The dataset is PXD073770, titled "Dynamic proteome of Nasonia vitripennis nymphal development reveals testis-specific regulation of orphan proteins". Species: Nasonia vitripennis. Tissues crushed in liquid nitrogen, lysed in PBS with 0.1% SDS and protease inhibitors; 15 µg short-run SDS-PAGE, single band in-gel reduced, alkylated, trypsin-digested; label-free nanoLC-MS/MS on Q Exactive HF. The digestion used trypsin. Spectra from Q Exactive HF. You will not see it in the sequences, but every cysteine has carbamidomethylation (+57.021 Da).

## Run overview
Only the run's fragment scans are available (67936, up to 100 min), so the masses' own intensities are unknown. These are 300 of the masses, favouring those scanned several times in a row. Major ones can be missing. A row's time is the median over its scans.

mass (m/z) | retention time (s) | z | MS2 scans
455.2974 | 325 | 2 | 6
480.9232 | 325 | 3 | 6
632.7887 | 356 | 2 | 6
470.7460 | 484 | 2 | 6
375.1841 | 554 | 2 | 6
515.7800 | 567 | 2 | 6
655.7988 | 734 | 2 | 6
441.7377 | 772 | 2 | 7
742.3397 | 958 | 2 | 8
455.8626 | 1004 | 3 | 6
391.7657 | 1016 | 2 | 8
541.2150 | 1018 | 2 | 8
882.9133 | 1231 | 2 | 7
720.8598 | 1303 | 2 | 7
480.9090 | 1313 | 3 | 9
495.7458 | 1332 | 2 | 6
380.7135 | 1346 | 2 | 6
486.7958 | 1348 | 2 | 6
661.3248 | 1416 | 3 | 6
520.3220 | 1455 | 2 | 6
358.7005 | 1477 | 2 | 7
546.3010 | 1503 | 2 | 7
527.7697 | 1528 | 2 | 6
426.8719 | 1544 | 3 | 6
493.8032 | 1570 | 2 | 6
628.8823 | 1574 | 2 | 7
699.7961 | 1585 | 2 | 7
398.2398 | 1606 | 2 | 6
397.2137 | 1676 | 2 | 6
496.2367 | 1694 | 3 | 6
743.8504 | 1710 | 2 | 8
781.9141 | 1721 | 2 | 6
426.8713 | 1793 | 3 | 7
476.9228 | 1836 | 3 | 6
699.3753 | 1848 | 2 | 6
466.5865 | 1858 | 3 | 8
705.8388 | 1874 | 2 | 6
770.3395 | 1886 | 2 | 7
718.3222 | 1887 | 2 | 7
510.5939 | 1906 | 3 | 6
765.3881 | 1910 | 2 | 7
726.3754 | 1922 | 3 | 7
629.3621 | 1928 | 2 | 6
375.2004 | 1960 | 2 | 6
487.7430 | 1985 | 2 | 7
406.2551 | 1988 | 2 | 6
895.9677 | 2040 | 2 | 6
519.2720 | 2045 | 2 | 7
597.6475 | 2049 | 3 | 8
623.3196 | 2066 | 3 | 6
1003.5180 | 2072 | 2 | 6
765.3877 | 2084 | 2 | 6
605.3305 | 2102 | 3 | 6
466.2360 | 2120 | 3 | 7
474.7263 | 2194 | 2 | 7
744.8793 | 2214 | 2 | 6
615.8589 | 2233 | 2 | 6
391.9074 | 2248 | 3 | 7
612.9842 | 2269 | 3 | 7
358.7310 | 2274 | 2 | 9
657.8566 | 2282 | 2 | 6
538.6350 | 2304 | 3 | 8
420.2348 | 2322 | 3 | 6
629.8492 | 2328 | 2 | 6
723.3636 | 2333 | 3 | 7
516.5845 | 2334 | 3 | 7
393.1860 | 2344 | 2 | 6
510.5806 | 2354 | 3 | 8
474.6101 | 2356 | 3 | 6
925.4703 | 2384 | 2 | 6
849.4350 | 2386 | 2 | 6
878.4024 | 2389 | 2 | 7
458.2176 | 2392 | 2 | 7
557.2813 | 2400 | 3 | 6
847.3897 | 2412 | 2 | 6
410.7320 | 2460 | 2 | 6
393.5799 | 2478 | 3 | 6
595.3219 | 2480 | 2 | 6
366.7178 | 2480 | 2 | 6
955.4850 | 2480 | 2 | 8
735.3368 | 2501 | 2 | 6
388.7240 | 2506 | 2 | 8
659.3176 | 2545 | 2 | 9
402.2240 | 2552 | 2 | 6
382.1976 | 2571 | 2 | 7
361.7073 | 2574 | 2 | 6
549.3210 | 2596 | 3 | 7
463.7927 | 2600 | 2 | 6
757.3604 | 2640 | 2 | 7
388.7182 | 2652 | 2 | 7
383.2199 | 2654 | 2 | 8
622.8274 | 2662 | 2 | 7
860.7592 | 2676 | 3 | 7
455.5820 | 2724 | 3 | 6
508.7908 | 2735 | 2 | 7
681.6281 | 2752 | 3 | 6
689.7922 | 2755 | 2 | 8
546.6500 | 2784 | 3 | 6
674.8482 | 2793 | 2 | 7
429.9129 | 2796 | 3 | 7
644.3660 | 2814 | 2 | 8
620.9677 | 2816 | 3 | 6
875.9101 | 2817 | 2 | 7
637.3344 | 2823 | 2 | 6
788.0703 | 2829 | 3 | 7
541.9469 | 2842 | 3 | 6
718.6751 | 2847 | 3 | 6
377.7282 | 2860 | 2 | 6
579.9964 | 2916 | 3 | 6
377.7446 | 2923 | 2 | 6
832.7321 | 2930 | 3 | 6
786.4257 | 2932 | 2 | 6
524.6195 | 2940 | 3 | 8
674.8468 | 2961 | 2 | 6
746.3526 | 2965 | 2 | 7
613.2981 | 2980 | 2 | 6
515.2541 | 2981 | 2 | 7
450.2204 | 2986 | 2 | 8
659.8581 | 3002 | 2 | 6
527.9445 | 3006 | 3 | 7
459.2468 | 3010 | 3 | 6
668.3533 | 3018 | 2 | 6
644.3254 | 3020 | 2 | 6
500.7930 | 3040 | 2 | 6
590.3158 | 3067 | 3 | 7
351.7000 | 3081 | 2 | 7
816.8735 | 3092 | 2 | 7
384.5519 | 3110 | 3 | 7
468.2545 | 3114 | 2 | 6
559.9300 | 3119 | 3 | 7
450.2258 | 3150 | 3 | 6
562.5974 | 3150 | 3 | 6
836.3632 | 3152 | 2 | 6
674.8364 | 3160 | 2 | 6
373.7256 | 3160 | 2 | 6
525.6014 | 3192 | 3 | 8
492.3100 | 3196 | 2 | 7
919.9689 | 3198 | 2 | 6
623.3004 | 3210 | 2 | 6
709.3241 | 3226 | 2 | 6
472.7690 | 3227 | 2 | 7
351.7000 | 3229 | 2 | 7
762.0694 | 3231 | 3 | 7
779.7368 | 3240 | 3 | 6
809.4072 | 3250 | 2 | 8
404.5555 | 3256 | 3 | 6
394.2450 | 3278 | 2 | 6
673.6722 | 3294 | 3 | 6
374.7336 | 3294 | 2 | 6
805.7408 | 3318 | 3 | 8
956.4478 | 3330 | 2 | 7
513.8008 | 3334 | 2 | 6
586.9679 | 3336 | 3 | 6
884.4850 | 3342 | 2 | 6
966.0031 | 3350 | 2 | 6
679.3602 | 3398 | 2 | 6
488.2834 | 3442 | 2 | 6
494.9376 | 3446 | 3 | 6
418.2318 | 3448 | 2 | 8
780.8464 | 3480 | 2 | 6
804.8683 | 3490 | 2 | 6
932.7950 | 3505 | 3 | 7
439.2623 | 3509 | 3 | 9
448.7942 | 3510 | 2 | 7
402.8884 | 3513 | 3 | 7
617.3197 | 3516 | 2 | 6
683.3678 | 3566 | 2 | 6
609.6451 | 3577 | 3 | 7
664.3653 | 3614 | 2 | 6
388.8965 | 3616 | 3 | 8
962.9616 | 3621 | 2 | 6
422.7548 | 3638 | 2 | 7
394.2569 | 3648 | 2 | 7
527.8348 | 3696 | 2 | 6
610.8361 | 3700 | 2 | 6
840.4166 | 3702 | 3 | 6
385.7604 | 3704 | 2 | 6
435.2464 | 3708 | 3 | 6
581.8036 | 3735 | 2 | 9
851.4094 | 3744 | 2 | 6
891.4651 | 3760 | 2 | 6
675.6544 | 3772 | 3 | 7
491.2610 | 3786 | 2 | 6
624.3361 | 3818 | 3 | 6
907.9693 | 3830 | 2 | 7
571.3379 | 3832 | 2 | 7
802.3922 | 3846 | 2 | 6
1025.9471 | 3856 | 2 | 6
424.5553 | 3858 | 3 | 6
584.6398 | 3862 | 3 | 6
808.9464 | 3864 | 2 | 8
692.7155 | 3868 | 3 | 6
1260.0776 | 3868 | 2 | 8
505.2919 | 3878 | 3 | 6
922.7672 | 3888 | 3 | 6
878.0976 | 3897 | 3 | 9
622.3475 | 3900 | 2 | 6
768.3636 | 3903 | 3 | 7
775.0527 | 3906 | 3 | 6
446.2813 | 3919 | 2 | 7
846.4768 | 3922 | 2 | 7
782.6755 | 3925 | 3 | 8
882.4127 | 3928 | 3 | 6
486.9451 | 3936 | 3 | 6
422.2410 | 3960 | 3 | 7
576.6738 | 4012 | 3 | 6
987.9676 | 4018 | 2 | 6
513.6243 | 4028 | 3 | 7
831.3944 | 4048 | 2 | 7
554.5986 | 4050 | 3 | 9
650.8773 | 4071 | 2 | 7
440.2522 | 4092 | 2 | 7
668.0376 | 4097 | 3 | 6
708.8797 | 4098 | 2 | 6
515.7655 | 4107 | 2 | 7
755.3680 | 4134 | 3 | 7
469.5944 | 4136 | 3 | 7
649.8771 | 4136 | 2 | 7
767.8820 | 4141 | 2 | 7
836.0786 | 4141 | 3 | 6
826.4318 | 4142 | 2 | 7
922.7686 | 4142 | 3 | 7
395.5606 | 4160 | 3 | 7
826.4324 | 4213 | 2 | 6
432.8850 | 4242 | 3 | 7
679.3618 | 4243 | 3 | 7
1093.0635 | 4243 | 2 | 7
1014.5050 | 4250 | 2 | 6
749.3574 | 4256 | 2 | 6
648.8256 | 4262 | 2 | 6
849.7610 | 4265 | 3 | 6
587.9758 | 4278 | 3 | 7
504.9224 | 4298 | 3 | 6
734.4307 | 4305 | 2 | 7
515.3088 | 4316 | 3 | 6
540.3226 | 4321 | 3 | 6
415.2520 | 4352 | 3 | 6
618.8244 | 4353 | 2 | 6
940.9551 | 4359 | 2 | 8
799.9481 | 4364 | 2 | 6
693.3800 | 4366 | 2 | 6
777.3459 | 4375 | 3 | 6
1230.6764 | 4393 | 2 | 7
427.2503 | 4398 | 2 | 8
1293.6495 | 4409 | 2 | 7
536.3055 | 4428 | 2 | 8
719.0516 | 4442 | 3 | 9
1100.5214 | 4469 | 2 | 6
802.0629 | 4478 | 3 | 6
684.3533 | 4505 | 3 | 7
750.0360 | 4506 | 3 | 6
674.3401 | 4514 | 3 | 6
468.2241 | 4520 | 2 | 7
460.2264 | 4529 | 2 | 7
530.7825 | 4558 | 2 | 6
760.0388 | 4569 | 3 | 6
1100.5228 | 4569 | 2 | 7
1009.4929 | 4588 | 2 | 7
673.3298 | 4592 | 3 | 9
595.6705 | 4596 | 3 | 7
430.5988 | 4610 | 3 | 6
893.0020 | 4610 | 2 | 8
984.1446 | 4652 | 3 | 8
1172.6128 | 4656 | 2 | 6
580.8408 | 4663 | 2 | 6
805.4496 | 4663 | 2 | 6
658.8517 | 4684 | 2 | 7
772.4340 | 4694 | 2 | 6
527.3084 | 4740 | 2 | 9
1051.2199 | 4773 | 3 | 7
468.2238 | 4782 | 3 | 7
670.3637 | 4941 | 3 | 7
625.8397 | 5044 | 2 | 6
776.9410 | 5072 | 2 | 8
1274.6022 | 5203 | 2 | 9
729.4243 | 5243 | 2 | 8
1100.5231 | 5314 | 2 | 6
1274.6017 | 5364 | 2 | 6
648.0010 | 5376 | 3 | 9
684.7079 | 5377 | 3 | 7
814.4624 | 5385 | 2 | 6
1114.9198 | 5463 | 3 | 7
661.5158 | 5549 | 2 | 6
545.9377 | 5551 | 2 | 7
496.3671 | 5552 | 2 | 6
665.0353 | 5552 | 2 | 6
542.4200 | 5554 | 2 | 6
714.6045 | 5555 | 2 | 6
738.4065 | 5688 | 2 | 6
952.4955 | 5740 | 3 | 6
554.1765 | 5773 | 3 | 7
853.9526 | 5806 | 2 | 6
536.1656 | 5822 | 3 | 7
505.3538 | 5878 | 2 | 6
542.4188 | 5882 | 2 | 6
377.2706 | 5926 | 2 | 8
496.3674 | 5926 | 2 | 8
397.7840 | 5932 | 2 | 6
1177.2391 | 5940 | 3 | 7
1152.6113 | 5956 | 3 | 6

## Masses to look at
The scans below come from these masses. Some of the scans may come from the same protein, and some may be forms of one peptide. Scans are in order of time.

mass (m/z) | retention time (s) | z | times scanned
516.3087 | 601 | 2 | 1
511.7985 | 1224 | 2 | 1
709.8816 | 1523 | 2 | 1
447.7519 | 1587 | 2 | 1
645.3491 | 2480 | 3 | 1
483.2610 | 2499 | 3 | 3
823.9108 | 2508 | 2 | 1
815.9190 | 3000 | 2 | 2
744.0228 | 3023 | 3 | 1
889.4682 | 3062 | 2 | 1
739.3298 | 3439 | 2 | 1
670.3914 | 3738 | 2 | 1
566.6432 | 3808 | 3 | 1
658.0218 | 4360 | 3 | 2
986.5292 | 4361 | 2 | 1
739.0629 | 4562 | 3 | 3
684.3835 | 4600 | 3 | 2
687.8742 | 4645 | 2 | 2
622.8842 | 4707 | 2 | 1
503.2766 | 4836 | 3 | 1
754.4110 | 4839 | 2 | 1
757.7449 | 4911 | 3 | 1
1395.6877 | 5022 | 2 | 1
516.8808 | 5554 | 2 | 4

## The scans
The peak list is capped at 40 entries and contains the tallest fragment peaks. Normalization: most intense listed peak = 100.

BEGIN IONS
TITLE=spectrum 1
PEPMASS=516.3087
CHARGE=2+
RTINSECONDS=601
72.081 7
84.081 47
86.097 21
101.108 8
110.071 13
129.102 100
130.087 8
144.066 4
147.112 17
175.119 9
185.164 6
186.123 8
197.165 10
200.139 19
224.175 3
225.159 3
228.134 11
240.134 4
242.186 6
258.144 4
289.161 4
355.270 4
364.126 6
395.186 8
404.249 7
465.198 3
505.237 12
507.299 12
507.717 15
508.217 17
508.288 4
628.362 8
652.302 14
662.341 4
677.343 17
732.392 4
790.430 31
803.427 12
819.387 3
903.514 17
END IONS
Ranked matches:
* KLLGTDKEK (near certain, 99%)
Fragment assignments: 147.112 [y1 +K], 404.249 [y3 +KE], 677.343 [y6 +GTD], 790.430 [y7 +L], 903.514 [y8 +L], 242.186 [b2 +KL], 355.270 [b3 +L], 628.362 [b6 +GTD], 129.102 [y1-18], 130.087 [y1-17], 258.144 [y2-18], 224.175 [b2-18], 225.159 [b2-17], 101.108 [a1], 507.299 [precursor-18(2+)], 84.081 [K-17 immonium], 86.097 [L/I immonium]

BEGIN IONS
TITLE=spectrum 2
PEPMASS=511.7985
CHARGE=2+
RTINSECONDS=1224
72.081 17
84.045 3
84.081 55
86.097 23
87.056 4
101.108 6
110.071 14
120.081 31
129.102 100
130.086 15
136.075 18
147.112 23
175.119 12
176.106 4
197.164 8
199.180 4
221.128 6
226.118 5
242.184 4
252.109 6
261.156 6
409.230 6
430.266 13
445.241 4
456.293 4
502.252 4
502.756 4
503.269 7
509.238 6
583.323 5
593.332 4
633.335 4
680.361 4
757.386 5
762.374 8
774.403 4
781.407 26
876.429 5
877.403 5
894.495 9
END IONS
Ranked matches:
* KITSYPSVK (near certain, 99%)
Fragment assignments: 147.112 [y1 +K], 680.361 [y6], 781.407 [y7 +T], 894.495 [y8 +I], 242.184 [b2 +KI], 430.266 [b4 +TS], 593.332 [b5 +Y], 129.102 [y1-18], 130.086 [y1-17], 101.108 [a1], 72.081 [V immonium], 84.081 [K-17 immonium], 86.097 [L/I immonium], 136.075 [Y immonium]

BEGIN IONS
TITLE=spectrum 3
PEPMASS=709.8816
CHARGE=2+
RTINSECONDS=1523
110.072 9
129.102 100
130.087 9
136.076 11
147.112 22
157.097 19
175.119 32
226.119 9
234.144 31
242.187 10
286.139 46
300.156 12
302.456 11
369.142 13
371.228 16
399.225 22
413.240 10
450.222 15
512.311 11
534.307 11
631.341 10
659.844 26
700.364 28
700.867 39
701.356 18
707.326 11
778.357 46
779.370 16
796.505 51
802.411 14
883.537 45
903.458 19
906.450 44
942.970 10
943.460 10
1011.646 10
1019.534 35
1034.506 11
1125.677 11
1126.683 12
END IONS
Ranked matches:
* VGEILKAQESESK with an M+1 precursor (near certain, 99%)
Fragment assignments: 147.112 [y1 +K], 234.144 [y2 +S], 450.222 [y4 +SE], 707.326 [y6 +QE], 778.357 [y7 +A], 906.450 [y8 +K], 1019.534 [y9 +L], 631.341 [y11(2+) +EI], 659.844 [y12(2+) +G], 157.097 [b2 +VG], 286.139 [b3 +E], 399.225 [b4 +I], 512.311 [b5 +L], 130.087 [y1-17], 129.102 [a2], 371.228 [a4], 700.867 [precursor-17(2+)], 242.187 [LK internal], 300.156 [GEI internal], 413.240 [GEIL internal]

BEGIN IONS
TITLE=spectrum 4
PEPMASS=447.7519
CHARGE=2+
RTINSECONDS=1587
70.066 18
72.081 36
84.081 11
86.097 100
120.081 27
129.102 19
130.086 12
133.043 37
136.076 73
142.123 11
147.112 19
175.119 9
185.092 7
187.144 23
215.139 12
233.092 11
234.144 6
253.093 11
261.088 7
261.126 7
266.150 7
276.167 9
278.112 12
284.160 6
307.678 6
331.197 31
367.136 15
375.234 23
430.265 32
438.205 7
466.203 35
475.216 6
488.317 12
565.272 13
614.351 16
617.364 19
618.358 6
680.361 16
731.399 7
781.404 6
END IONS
Relative to scan 2, this peptide measures about 128.09 Da lighter. Shared peaks include scan 2's y1, y6 and y7.
Ranked matches:
* ITSYPSVK (near certain, 98%)
Fragment assignments: 147.112 [y1 +K], 430.265 [y4 +PSV], 680.361 [y6 +SY], 781.404 [y7 +T], 215.139 [b2 +IT], 129.102 [y1-18], 130.086 [y1-17], 284.160 [b3-18], 187.144 [a2], 185.092 [PS internal], 70.066 [P immonium], 72.081 [V immonium], 84.081 [K-17 immonium], 86.097 [L/I immonium], 136.076 [Y immonium]
Probable second peptide in the scan: DHNVVCPSVPSK/3 at m/z 446.89, with 234.144 [y2], 253.093 [b2], 331.197 [y3], 367.136 [b3], 466.203 [b4], 565.272 [b5], 614.351 [y6]

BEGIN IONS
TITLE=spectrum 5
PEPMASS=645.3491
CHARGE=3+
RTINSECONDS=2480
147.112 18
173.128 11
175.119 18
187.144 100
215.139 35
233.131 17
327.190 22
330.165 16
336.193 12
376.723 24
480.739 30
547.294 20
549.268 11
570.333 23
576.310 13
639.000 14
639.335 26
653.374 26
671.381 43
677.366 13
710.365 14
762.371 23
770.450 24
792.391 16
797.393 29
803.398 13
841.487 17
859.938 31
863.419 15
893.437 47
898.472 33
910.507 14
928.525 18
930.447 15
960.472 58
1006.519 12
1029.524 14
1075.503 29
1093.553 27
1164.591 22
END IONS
Ranked matches:
* RAGVSVTVASITDKECIK (near certain, 99%)
Fragment assignments: 147.112 [y1 +K], 549.268 [y4 +ECI], 677.366 [y5 +K], 792.391 [y6 +D], 893.437 [y7 +T], 1006.519 [y8 +I], 1093.553 [y9 +S], 1164.591 [y10 +A], 570.333 [b6], 671.381 [b7 +T], 336.193 [b7(2+)], 770.450 [b8 +V], 841.487 [b9 +A], 928.525 [b10 +S], 653.374 [b7-18], 327.190 [b7-18(2+)], 376.723 [b8-18(2+)], 910.507 [b10-18]
Probable second peptide in the scan: TLDPTGELSNSR/2 at m/z 645.32, with 175.119 [y1], 215.139 [b2], 330.165 [b3], 576.310 [y5], 762.371 [y7], 863.419 [y8], 960.472 [y9], 1075.503 [y10]

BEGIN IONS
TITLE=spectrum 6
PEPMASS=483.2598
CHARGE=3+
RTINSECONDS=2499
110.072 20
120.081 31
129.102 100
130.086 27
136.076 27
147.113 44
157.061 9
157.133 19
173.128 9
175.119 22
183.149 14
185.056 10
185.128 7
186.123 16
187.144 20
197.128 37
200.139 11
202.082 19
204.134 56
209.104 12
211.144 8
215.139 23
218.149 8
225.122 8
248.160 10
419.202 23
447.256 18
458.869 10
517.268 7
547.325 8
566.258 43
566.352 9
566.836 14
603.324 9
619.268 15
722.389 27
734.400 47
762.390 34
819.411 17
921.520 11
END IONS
Ranked matches:
* SNDPLAKPMIYAK (very likely, 90%)
* ELDDLKSSLAQTK (long shot, 5%)
Different peptides fit this precursor.
Fragment assignments (best match): 147.113 [y1 +K], 218.149 [y2 +A], 722.389 [y6], 921.520 [y8 +AK], 202.082 [b2 +SN], 129.102 [y1-18], 130.086 [y1-17], 200.139 [y2-18], 185.056 [b2-17], 136.076 [Y immonium]

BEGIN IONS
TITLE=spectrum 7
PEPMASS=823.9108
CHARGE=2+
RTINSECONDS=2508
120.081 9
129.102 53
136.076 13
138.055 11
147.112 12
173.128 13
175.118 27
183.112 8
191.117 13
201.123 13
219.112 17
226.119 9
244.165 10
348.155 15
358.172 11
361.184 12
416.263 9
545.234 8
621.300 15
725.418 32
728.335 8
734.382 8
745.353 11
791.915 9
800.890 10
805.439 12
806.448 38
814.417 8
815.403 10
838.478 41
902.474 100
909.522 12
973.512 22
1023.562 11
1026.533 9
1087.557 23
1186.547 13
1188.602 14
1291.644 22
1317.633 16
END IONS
Ranked matches:
* VTSGNTNAPAIM(ox)IGER (near certain, 99%)
Fragment assignments: 175.118 [y1 +R], 361.184 [y3 +GE], 621.300 [y5 +M(ox)I], 734.382 [y6 +I], 902.474 [y8 +PA], 973.512 [y9 +A], 1087.557 [y10 +N], 1188.602 [y11 +T], 201.123 [b2 +VT], 745.353 [b8], 1026.533 [b11 +PAI], 838.478 [y8-64], 1023.562 [y10-64], 183.112 [b2-18], 173.128 [a2], 791.915 [precursor-64(2+)], 815.403 [precursor-17(2+)]

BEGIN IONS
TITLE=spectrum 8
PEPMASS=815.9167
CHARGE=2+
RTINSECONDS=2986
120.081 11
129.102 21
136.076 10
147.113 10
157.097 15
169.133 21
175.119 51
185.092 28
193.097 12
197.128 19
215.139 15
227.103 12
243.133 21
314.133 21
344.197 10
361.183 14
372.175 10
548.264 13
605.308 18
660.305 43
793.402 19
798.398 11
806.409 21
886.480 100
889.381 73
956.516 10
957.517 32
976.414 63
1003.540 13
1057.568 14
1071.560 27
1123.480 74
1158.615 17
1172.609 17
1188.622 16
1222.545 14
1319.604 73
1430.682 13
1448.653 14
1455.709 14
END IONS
Relative to scan 7, this peptide measures about 15.99 Da lighter. The peaks in common include that scan's y1 and y3. Moved by the same mass: that scan's y5 to 605.308, y8 to 886.480, y9 to 957.517, y10 to 1071.560, y11 to 1172.609.
Ranked matches:
* VTSGNTNAPAIMIGER (near certain, 99%)
Fragment assignments: 175.119 [y1 +R], 361.183 [y3 +GE], 605.308 [y5 +MI], 886.480 [y8 +PAI], 957.517 [y9 +A], 1071.560 [y10 +N], 1172.609 [y11 +T]
Probable second peptide in the scan: SPEPVFSPEDNVCR/2 at m/z 816.87, with 185.092 [b2], 314.133 [b3], 548.264 [y4], 889.381 [y7], 976.414 [y8], 1123.480 [y9], 1222.545 [y10], 1319.604 [y11], 1448.653 [y12]

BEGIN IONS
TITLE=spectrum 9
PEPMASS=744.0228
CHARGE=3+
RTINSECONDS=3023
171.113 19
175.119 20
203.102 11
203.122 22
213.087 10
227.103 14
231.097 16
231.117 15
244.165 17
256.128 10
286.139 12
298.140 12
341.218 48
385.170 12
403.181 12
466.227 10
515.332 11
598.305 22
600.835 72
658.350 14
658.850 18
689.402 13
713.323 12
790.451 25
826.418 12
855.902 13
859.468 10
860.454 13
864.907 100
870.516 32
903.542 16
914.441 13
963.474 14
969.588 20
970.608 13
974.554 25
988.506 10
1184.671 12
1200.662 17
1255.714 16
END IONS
Ranked matches:
* ATTEVPTEYFQHLDHTGQR (very likely, 90%)
Fragment assignments: 175.119 [y1 +R], 598.305 [y5], 826.418 [y7 +LD], 963.474 [y8 +H], 864.907 [y14(2+)], 914.441 [y15(2+) +V], 403.181 [b4], 855.902 [y14-18(2+)], 256.128 [b3-18], 385.170 [b4-18]
Probable second peptide in the scan: MVASQVQQVQVLR/2 at m/z 743.42, with 231.117 [b2], 515.332 [y4], 870.516 [y7], 969.588 [y8], 1184.671 [y10], 1255.714 [y11]

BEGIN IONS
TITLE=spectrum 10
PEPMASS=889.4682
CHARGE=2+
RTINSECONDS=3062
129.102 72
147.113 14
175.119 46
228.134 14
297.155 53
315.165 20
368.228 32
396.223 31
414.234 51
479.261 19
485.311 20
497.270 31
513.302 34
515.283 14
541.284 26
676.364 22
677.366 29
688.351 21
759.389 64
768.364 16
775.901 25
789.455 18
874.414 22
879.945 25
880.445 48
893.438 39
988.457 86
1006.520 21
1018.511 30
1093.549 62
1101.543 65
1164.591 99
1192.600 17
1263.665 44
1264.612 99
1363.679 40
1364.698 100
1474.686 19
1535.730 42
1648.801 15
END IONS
Relative to scan 5, this peptide measures about 156.10 Da lighter. Recurring here: scan 5's y1, y5, y7, y8, y9 and y10. Shifted by that mass: scan 5's b6 to 414.234 (b5 here), b7 to 515.283 (b6 here).
Ranked matches:
* AGVSVTVASITDKECIK (near certain, 99%)
Fragment assignments: 147.113 [y1 +K], 677.366 [y5], 893.438 [y7 +TD], 1006.520 [y8 +I], 1093.549 [y9 +S], 1164.591 [y10 +A], 1263.665 [y11 +V], 1364.698 [y12 +T], 775.901 [y14(2+) +SV], 228.134 [b3 +AGV], 315.165 [b4 +S], 414.234 [b5 +V], 515.283 [b6 +T], 129.102 [y1-18], 297.155 [b4-18], 396.223 [b5-18], 497.270 [b6-18]
Probable second peptide in the scan: KLGDVYINDAFGTAHR/2 at m/z 888.96, with 175.119 [y1], 513.302 [b5], 541.284 [y5], 676.364 [b6], 688.351 [y6], 759.389 [y7], 874.414 [y8], 988.457 [y9], 1101.543 [y10], 1264.612 [y11], 1363.679 [y12], 1535.730 [y14], 1648.801 [y15]

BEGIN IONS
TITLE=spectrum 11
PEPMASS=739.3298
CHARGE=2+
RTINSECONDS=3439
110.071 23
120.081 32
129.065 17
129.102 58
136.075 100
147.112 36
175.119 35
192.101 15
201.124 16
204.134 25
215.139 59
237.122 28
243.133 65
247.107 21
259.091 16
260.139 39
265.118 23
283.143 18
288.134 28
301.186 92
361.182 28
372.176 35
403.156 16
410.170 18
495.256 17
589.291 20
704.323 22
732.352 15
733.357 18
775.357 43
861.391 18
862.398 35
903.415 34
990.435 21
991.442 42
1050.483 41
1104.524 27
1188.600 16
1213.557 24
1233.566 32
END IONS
Ranked matches:
* YTYFQADIDGER (very likely, 90%)
Fragment assignments: 175.119 [y1 +R], 361.182 [y3 +GE], 589.291 [y5 +ID], 704.323 [y6 +D], 775.357 [y7 +A], 903.415 [y8 +Q], 1050.483 [y9 +F], 1213.557 [y10 +Y], 265.118 [b2 +YT], 247.107 [b2-18], 410.170 [b3-18], 237.122 [a2], 120.081 [F immonium], 136.075 [Y immonium]

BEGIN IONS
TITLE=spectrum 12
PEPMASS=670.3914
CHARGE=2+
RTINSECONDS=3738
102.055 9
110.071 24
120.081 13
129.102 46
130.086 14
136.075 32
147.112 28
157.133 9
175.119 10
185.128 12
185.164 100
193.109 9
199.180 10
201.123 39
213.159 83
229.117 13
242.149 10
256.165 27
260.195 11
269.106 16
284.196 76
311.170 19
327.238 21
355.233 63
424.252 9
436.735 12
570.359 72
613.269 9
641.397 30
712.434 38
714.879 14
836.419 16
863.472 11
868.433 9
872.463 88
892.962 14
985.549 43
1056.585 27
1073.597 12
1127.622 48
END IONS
Ranked matches:
* VIAAICAAPNVLK (near certain, 99%)
Fragment assignments: 147.112 [y1 +K], 260.195 [y2 +L], 570.359 [y5 +PNV], 641.397 [y6 +A], 712.434 [y7 +A], 872.463 [y8 +C], 436.735 [y8(2+)], 985.549 [y9 +I], 1056.585 [y10 +A], 1127.622 [y11 +A], 213.159 [b2 +VI], 284.196 [b3 +A], 355.233 [b4 +A], 129.102 [y1-18], 130.086 [y1-17], 185.164 [a2], 327.238 [a4], 157.133 [IA-28 internal], 185.128 [IA internal], 256.165 [IAA internal], 311.170 [PNV internal], 424.252 [PNVL internal]

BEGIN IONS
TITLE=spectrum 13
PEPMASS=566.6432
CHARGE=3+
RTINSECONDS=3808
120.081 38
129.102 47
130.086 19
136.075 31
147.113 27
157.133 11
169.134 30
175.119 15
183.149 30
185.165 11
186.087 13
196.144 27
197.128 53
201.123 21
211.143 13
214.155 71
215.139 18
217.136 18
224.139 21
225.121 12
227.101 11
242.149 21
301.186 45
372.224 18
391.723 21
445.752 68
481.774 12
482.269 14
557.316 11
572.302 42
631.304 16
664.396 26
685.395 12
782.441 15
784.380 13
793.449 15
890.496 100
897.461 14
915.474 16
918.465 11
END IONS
Ranked matches:
* LMVFHSSLPIAEAPGK with an M+1 precursor (very likely, 90%)
Fragment assignments: 147.113 [y1 +K], 301.186 [y3 +PG], 372.224 [y4 +A], 572.302 [y6 +AE], 782.441 [y8 +PI], 391.723 [y8(2+)], 915.474 [b8], 129.102 [y1-18], 130.086 [y1-17], 784.380 [b7-18], 897.461 [b8-18], 217.136 [a2], 120.081 [F immonium]

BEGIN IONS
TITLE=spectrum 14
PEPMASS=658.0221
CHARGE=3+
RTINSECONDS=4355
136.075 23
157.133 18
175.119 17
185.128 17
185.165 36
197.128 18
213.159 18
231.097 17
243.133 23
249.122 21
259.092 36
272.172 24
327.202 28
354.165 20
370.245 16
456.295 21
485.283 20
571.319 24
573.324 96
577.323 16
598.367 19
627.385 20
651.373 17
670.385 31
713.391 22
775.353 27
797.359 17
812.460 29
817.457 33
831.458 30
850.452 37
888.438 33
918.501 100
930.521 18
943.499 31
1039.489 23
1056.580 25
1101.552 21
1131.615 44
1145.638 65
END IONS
Ranked matches:
* EELEAVGVPVVHDLPGVGR (very likely, 90%)
Fragment assignments: 175.119 [y1 +R], 485.283 [y5], 598.367 [y6 +L], 713.391 [y7 +D], 850.452 [y8 +H], 1145.638 [y11 +PVV], 573.324 [y11(2+)], 651.373 [y13(2+) +GV], 259.092 [b2 +EE], 354.165 [b3-18], 231.097 [a2], 327.202 [AVGV internal]

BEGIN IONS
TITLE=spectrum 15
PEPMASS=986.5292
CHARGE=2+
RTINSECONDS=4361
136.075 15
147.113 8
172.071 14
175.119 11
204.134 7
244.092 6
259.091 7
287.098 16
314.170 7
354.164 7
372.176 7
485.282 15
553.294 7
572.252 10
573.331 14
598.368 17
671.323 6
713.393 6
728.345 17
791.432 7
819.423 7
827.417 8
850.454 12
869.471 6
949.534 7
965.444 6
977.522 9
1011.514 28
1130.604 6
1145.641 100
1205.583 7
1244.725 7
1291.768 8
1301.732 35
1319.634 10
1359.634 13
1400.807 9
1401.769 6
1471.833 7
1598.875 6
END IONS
Same neutral mass as scan 14, at another charge and at about the same time. Recurring here: that scan's b2, y1, y5, y6, y7, y8, y11 and y11(2+).
Ranked matches:
* EELEAVGVPVVHDLPGVGR (near certain, 99%)
Fragment assignments: 175.119 [y1 +R], 485.282 [y5], 598.368 [y6 +L], 713.393 [y7 +D], 850.454 [y8 +H], 949.534 [y9 +V], 1145.641 [y11 +PV], 573.331 [y11(2+)], 1244.725 [y12 +V], 1301.732 [y13 +G], 1400.807 [y14 +V], 1471.833 [y15 +A], 259.091 [b2 +EE], 372.176 [b3 +L], 572.252 [b5 +EA], 671.323 [b6 +V], 728.345 [b7 +G], 827.417 [b8 +V], 354.164 [b3-18], 977.522 [precursor-18(2+)], 314.170 [LEA internal]

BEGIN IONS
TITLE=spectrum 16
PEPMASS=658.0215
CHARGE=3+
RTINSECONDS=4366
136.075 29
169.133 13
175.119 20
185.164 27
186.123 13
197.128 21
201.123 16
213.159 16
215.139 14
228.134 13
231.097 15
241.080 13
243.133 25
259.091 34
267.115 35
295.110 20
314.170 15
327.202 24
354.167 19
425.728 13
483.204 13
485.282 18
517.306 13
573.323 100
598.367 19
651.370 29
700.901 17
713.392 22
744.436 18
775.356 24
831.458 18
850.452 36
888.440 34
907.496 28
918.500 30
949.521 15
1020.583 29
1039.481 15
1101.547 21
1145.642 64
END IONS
Same neutral mass as scan 15, at another charge and at about the same time. Shared peaks include that scan's y1, y5, y6, y7, y8, y9, y11 and y11(2+).
Ranked matches:
* EELEAVGVPVVHDLPGVGR (near certain, 99%)
Fragment assignments: 175.119 [y1 +R], 485.282 [y5], 598.367 [y6 +L], 713.392 [y7 +D], 850.452 [y8 +H], 425.728 [y8(2+)], 949.521 [y9 +V], 1145.642 [y11 +PV], 573.323 [y11(2+)], 651.370 [y13(2+) +GV], 700.901 [y14(2+) +V], 259.091 [b2 +EE], 241.080 [b2-18], 354.167 [b3-18], 483.204 [b4-18], 231.097 [a2], 169.133 [VP-28 internal], 197.128 [VP internal], 215.139 [EL-28 internal], 228.134 [AVG internal], 243.133 [EL internal], 314.170 [LEA internal], 327.202 [AVGV internal]

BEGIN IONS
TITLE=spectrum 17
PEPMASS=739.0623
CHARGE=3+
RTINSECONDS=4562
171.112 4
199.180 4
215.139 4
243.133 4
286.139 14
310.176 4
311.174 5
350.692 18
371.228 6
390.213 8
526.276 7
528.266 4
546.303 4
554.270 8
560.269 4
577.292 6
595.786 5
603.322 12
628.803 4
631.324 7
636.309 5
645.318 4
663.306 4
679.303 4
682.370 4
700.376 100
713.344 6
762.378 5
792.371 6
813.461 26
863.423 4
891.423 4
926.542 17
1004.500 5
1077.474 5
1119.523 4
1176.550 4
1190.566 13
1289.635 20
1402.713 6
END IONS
Ranked matches:
* IGDIEGQKYDAVILPGGVGWK (near certain, 99%)
Fragment assignments: 390.213 [y3 +GWK], 546.303 [y5 +GV], 603.322 [y6 +G], 700.376 [y7 +P], 350.692 [y7(2+)], 813.461 [y8 +L], 926.542 [y9 +I], 171.112 [b2 +IG], 286.139 [b3 +D], 528.266 [b5 +IE], 713.344 [b7 +GQ], 1004.500 [b9 +KY], 1119.523 [b10 +D], 560.269 [b10(2+)], 1190.566 [b11 +A], 595.786 [b11(2+)], 1289.635 [b12 +V], 645.318 [b12(2+)], 1402.713 [b13 +I], 636.309 [b12-18(2+)], 215.139 [IE-28 internal], 243.133 [IE internal], 554.270 [PGGVGW internal]

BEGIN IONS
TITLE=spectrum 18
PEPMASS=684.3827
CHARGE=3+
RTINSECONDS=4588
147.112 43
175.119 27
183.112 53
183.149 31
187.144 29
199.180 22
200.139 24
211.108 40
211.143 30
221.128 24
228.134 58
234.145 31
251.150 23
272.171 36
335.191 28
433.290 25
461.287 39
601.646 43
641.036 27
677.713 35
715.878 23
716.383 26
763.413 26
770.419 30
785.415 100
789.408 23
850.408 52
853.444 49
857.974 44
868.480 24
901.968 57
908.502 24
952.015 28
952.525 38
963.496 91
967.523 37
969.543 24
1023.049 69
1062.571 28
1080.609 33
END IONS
Ranked matches: no reliable match

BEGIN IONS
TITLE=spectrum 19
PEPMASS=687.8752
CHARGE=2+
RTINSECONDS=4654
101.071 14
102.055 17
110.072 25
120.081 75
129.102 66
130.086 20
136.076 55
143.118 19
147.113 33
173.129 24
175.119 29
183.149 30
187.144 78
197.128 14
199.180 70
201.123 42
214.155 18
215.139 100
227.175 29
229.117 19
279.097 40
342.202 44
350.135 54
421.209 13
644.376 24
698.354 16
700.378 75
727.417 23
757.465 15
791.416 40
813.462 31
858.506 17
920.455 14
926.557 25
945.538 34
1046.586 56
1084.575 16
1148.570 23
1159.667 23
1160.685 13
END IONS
Relative to scan 17, the neutral mass is about 840.43 Da lighter. The peaks in common include that scan's y7 and y8. Moved by the same mass: that scan's b10 to 279.097 (b2 here), b11 to 350.135 (b3 here).
Ranked matches:
* YDAVILPGGVGWK (near certain, 99%)
Fragment assignments: 147.113 [y1 +K], 700.378 [y7], 813.462 [y8 +L], 279.097 [b2 +YD], 350.135 [b3 +A], 129.102 [y1-18], 130.086 [y1-17], 136.076 [Y immonium]
Probable second peptide in the scan: LLDIEPM(ox)MGVLK/2 at m/z 687.87, with 227.175 [b2], 342.202 [b3], 791.416 [y7], 920.455 [y8], 1148.570 [y10]

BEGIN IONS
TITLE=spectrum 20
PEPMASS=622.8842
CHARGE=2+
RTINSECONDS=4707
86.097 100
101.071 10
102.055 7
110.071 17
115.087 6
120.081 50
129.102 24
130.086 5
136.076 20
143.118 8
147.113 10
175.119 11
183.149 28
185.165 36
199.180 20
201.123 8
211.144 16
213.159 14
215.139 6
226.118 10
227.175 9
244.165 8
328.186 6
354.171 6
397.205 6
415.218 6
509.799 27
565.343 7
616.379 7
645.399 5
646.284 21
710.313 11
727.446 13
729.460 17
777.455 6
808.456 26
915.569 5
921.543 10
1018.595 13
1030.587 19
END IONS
Ranked matches:
* LLPLYTNGLLK (near certain, 99%)
Fragment assignments: 147.113 [y1 +K], 645.399 [y6], 808.456 [y7 +Y], 921.543 [y8 +L], 1018.595 [y9 +P], 509.799 [y9(2+)], 227.175 [b2 +LL], 129.102 [y1-18], 130.086 [y1-17], 199.180 [a2], 86.097 [L/I immonium], 136.076 [Y immonium]

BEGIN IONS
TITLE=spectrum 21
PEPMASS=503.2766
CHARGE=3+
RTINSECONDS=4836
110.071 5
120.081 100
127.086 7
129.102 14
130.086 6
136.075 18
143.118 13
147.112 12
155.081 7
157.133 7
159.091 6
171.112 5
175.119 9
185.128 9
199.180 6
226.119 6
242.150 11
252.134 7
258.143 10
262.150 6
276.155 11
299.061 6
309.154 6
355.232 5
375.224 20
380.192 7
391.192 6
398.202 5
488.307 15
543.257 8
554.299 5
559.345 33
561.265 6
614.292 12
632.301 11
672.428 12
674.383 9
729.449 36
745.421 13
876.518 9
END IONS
Ranked matches:
* GPATAYAFGLAIVEK (near certain, 99%)
Fragment assignments: 147.112 [y1 +K], 276.155 [y2 +E], 375.224 [y3 +V], 488.307 [y4 +I], 559.345 [y5 +A], 672.428 [y6 +L], 729.449 [y7 +G], 876.518 [y8 +F], 155.081 [b2 +GP], 226.119 [b3 +A], 398.202 [b5 +TA], 561.265 [b6 +Y], 632.301 [b7 +A], 129.102 [y1-18], 130.086 [y1-17], 258.143 [y2-18], 309.154 [b4-18], 380.192 [b5-18], 543.257 [b6-18], 614.292 [b7-18], 127.086 [a2], 143.118 [GL-28 internal], 157.133 [LA-28 internal], 171.112 [GL internal], 185.128 [LA internal], 242.150 [GLA internal], 355.232 [GLAI internal], 120.081 [F immonium], 136.075 [Y immonium]

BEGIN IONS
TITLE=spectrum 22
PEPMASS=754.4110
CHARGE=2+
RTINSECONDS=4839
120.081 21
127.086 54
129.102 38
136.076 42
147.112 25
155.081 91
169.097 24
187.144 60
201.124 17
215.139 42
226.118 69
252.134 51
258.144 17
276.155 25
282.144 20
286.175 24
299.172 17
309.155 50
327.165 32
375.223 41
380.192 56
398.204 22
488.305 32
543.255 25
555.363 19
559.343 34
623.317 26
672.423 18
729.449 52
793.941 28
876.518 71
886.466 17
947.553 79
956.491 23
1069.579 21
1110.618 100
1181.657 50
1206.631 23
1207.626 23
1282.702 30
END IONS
Same neutral mass as scan 21, at another charge and at about the same time. The peaks in common include that scan's y1, y2, y3, y4, y5, y6, y7 and y8.
Ranked matches:
* GPATAYAFGLAIVEK (near certain, 99%)
Fragment assignments: 147.112 [y1 +K], 276.155 [y2 +E], 375.223 [y3 +V], 488.305 [y4 +I], 559.343 [y5 +A], 672.423 [y6 +L], 729.449 [y7 +G], 876.518 [y8 +F], 947.553 [y9 +A], 1110.618 [y10 +Y], 1181.657 [y11 +A], 1282.702 [y12 +T], 155.081 [b2 +GP], 226.118 [b3 +A], 327.165 [b4 +T], 398.204 [b5 +A], 129.102 [y1-18], 258.144 [y2-18], 309.155 [b4-18], 380.192 [b5-18], 543.255 [b6-18], 127.086 [a2], 299.172 [a4], 169.097 [PA internal], 120.081 [F immonium], 136.076 [Y immonium]

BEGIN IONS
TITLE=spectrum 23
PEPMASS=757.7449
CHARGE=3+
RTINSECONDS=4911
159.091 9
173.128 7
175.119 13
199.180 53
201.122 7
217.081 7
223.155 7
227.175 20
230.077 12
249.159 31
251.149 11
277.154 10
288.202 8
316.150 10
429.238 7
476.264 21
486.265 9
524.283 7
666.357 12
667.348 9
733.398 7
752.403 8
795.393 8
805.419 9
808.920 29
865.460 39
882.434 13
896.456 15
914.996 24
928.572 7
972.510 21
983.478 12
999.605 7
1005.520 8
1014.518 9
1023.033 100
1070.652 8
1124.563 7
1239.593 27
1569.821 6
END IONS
Ranked matches:
* LITDVINNINRPVAFDAVMR (very likely, 90%)
Fragment assignments: 175.119 [y1 +R], 476.264 [y4 +AVM], 1005.520 [y9], 808.920 [y14(2+)], 865.460 [y15(2+) +I], 914.996 [y16(2+) +V], 972.510 [y17(2+) +D], 1023.033 [y18(2+) +T], 227.175 [b2 +LI], 1014.518 [y18-17(2+)], 199.180 [a2], 217.081 [TD internal], 316.150 [TDV internal]

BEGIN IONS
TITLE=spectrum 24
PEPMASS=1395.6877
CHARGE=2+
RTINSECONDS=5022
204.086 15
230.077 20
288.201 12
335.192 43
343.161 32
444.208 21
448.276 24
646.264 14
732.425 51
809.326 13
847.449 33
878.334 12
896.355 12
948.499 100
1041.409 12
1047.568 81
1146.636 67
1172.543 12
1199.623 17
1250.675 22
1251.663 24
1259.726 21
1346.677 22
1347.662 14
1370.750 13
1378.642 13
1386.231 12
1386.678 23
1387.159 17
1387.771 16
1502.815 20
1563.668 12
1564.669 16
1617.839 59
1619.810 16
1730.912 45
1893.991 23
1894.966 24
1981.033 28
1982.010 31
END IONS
Ranked matches:
* NDLTSDYSYIDDQIVVTDGNLITSK with an M+1 precursor (very likely, 90%)
Fragment assignments: 335.192 [y3 +TSK], 448.276 [y4 +I], 732.425 [y7 +GNL], 847.449 [y8 +D], 948.499 [y9 +T], 1047.568 [y10 +V], 1146.636 [y11 +V], 1259.726 [y12 +I], 1387.771 [y13 +Q], 1502.815 [y14 +D], 1617.839 [y15 +D], 1730.912 [y16 +I], 1893.991 [y17 +Y], 1981.033 [y18 +S], 230.077 [b2 +ND], 343.161 [b3 +L], 444.208 [b4 +T], 646.264 [b6 +SD], 809.326 [b7 +Y], 896.355 [b8 +S], 1370.750 [y13-17], 1041.409 [b9-18]

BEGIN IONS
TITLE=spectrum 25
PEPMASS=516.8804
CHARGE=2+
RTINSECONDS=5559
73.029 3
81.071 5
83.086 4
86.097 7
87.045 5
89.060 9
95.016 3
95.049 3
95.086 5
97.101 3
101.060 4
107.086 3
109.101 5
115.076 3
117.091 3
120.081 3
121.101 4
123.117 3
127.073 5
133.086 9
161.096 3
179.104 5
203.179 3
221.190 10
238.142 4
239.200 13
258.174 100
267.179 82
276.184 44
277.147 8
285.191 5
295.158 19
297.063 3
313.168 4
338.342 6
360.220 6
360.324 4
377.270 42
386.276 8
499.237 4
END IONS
Ranked matches: not identified

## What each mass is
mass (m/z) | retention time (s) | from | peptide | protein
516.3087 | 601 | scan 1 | KLLGTDKEK | Protein transport protein Sec24C (A0A7M7QCQ5)
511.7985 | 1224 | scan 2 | KITSYPSVK | DJ-1/PfpI domain-containing protein (A0A7M7QSU8)
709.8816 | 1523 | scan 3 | VGEILKAQESESK with an M+1 precursor | DJ-1/PfpI domain-containing protein (A0A7M7QSU8)
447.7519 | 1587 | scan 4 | ITSYPSVK | DJ-1/PfpI domain-containing protein (A0A7M7QSU8)
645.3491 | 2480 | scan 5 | RAGVSVTVASITDKECIK | DJ-1/PfpI domain-containing protein (A0A7M7QSU8)
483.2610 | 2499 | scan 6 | SNDPLAKPMIYAK | Glucose-methanol-choline oxidoreductase N-terminal domain-containing protein (A0A7M7G9C6)
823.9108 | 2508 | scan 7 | VTSGNTNAPAIM(ox)IGER | Glucose-methanol-choline oxidoreductase N-terminal domain-containing protein (A0A7M7G9C6)
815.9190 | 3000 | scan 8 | VTSGNTNAPAIMIGER | Glucose-methanol-choline oxidoreductase N-terminal domain-containing protein (A0A7M7G9C6)
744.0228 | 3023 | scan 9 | ATTEVPTEYFQHLDHTGQR | Protein transport protein Sec24C (A0A7M7QCQ5)
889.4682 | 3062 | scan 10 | AGVSVTVASITDKECIK | DJ-1/PfpI domain-containing protein (A0A7M7QSU8)
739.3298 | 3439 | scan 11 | YTYFQADIDGER | Protein transport protein Sec24C (A0A7M7QCQ5)
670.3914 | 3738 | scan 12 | VIAAICAAPNVLK | DJ-1/PfpI domain-containing protein (A0A7M7QSU8)
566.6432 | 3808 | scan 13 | LMVFHSSLPIAEAPGK with an M+1 precursor | Protein transport protein Sec24C (A0A7M7QCQ5)
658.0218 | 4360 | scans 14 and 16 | EELEAVGVPVVHDLPGVGR | Glucose-methanol-choline oxidoreductase N-terminal domain-containing protein (A0A7M7G9C6)
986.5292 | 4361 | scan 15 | EELEAVGVPVVHDLPGVGR | Glucose-methanol-choline oxidoreductase N-terminal domain-containing protein (A0A7M7G9C6)
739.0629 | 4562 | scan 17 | IGDIEGQKYDAVILPGGVGWK | DJ-1/PfpI domain-containing protein (A0A7M7QSU8)
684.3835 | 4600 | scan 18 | unassigned | -
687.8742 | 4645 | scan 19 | YDAVILPGGVGWK | DJ-1/PfpI domain-containing protein (A0A7M7QSU8)
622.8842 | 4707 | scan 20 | LLPLYTNGLLK | Protein transport protein Sec24C (A0A7M7QCQ5)
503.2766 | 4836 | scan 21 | GPATAYAFGLAIVEK | DJ-1/PfpI domain-containing protein (A0A7M7QSU8)
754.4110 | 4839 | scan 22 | GPATAYAFGLAIVEK | DJ-1/PfpI domain-containing protein (A0A7M7QSU8)
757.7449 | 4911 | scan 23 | LITDVINNINRPVAFDAVMR | Protein transport protein Sec24C (A0A7M7QCQ5)
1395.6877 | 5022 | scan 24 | NDLTSDYSYIDDQIVVTDGNLITSK with an M+1 precursor | DJ-1/PfpI domain-containing protein (A0A7M7QSU8)
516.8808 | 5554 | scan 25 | unassigned | -

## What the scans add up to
- Scans 1, 9, 11, 13, 20 and 23: 6 peptides of Protein transport protein Sec24C (100122031, A0A7M7QCQ5). These scans cover residues 579-597, 766-781, 789-797, 850-881 and 1030-1040 of its 1221 residues.
- Scans 2, 3, 4, 5, 10, 12, 17, 19, 21, 22 and 24: 10 peptides of DJ-1/PfpI domain-containing protein (A0A7M7QSU8). These scans cover residues 61-78, 91-111, 119-144 and 153-201 of its 221 residues.
- Scans 6, 7, 8, 14, 15 and 16: 3 peptides of Glucose-methanol-choline oxidoreductase N-terminal domain-containing protein (A0A7M7G9C6). These scans cover residues 329-347, 457-469 and 575-590 of its 601 residues.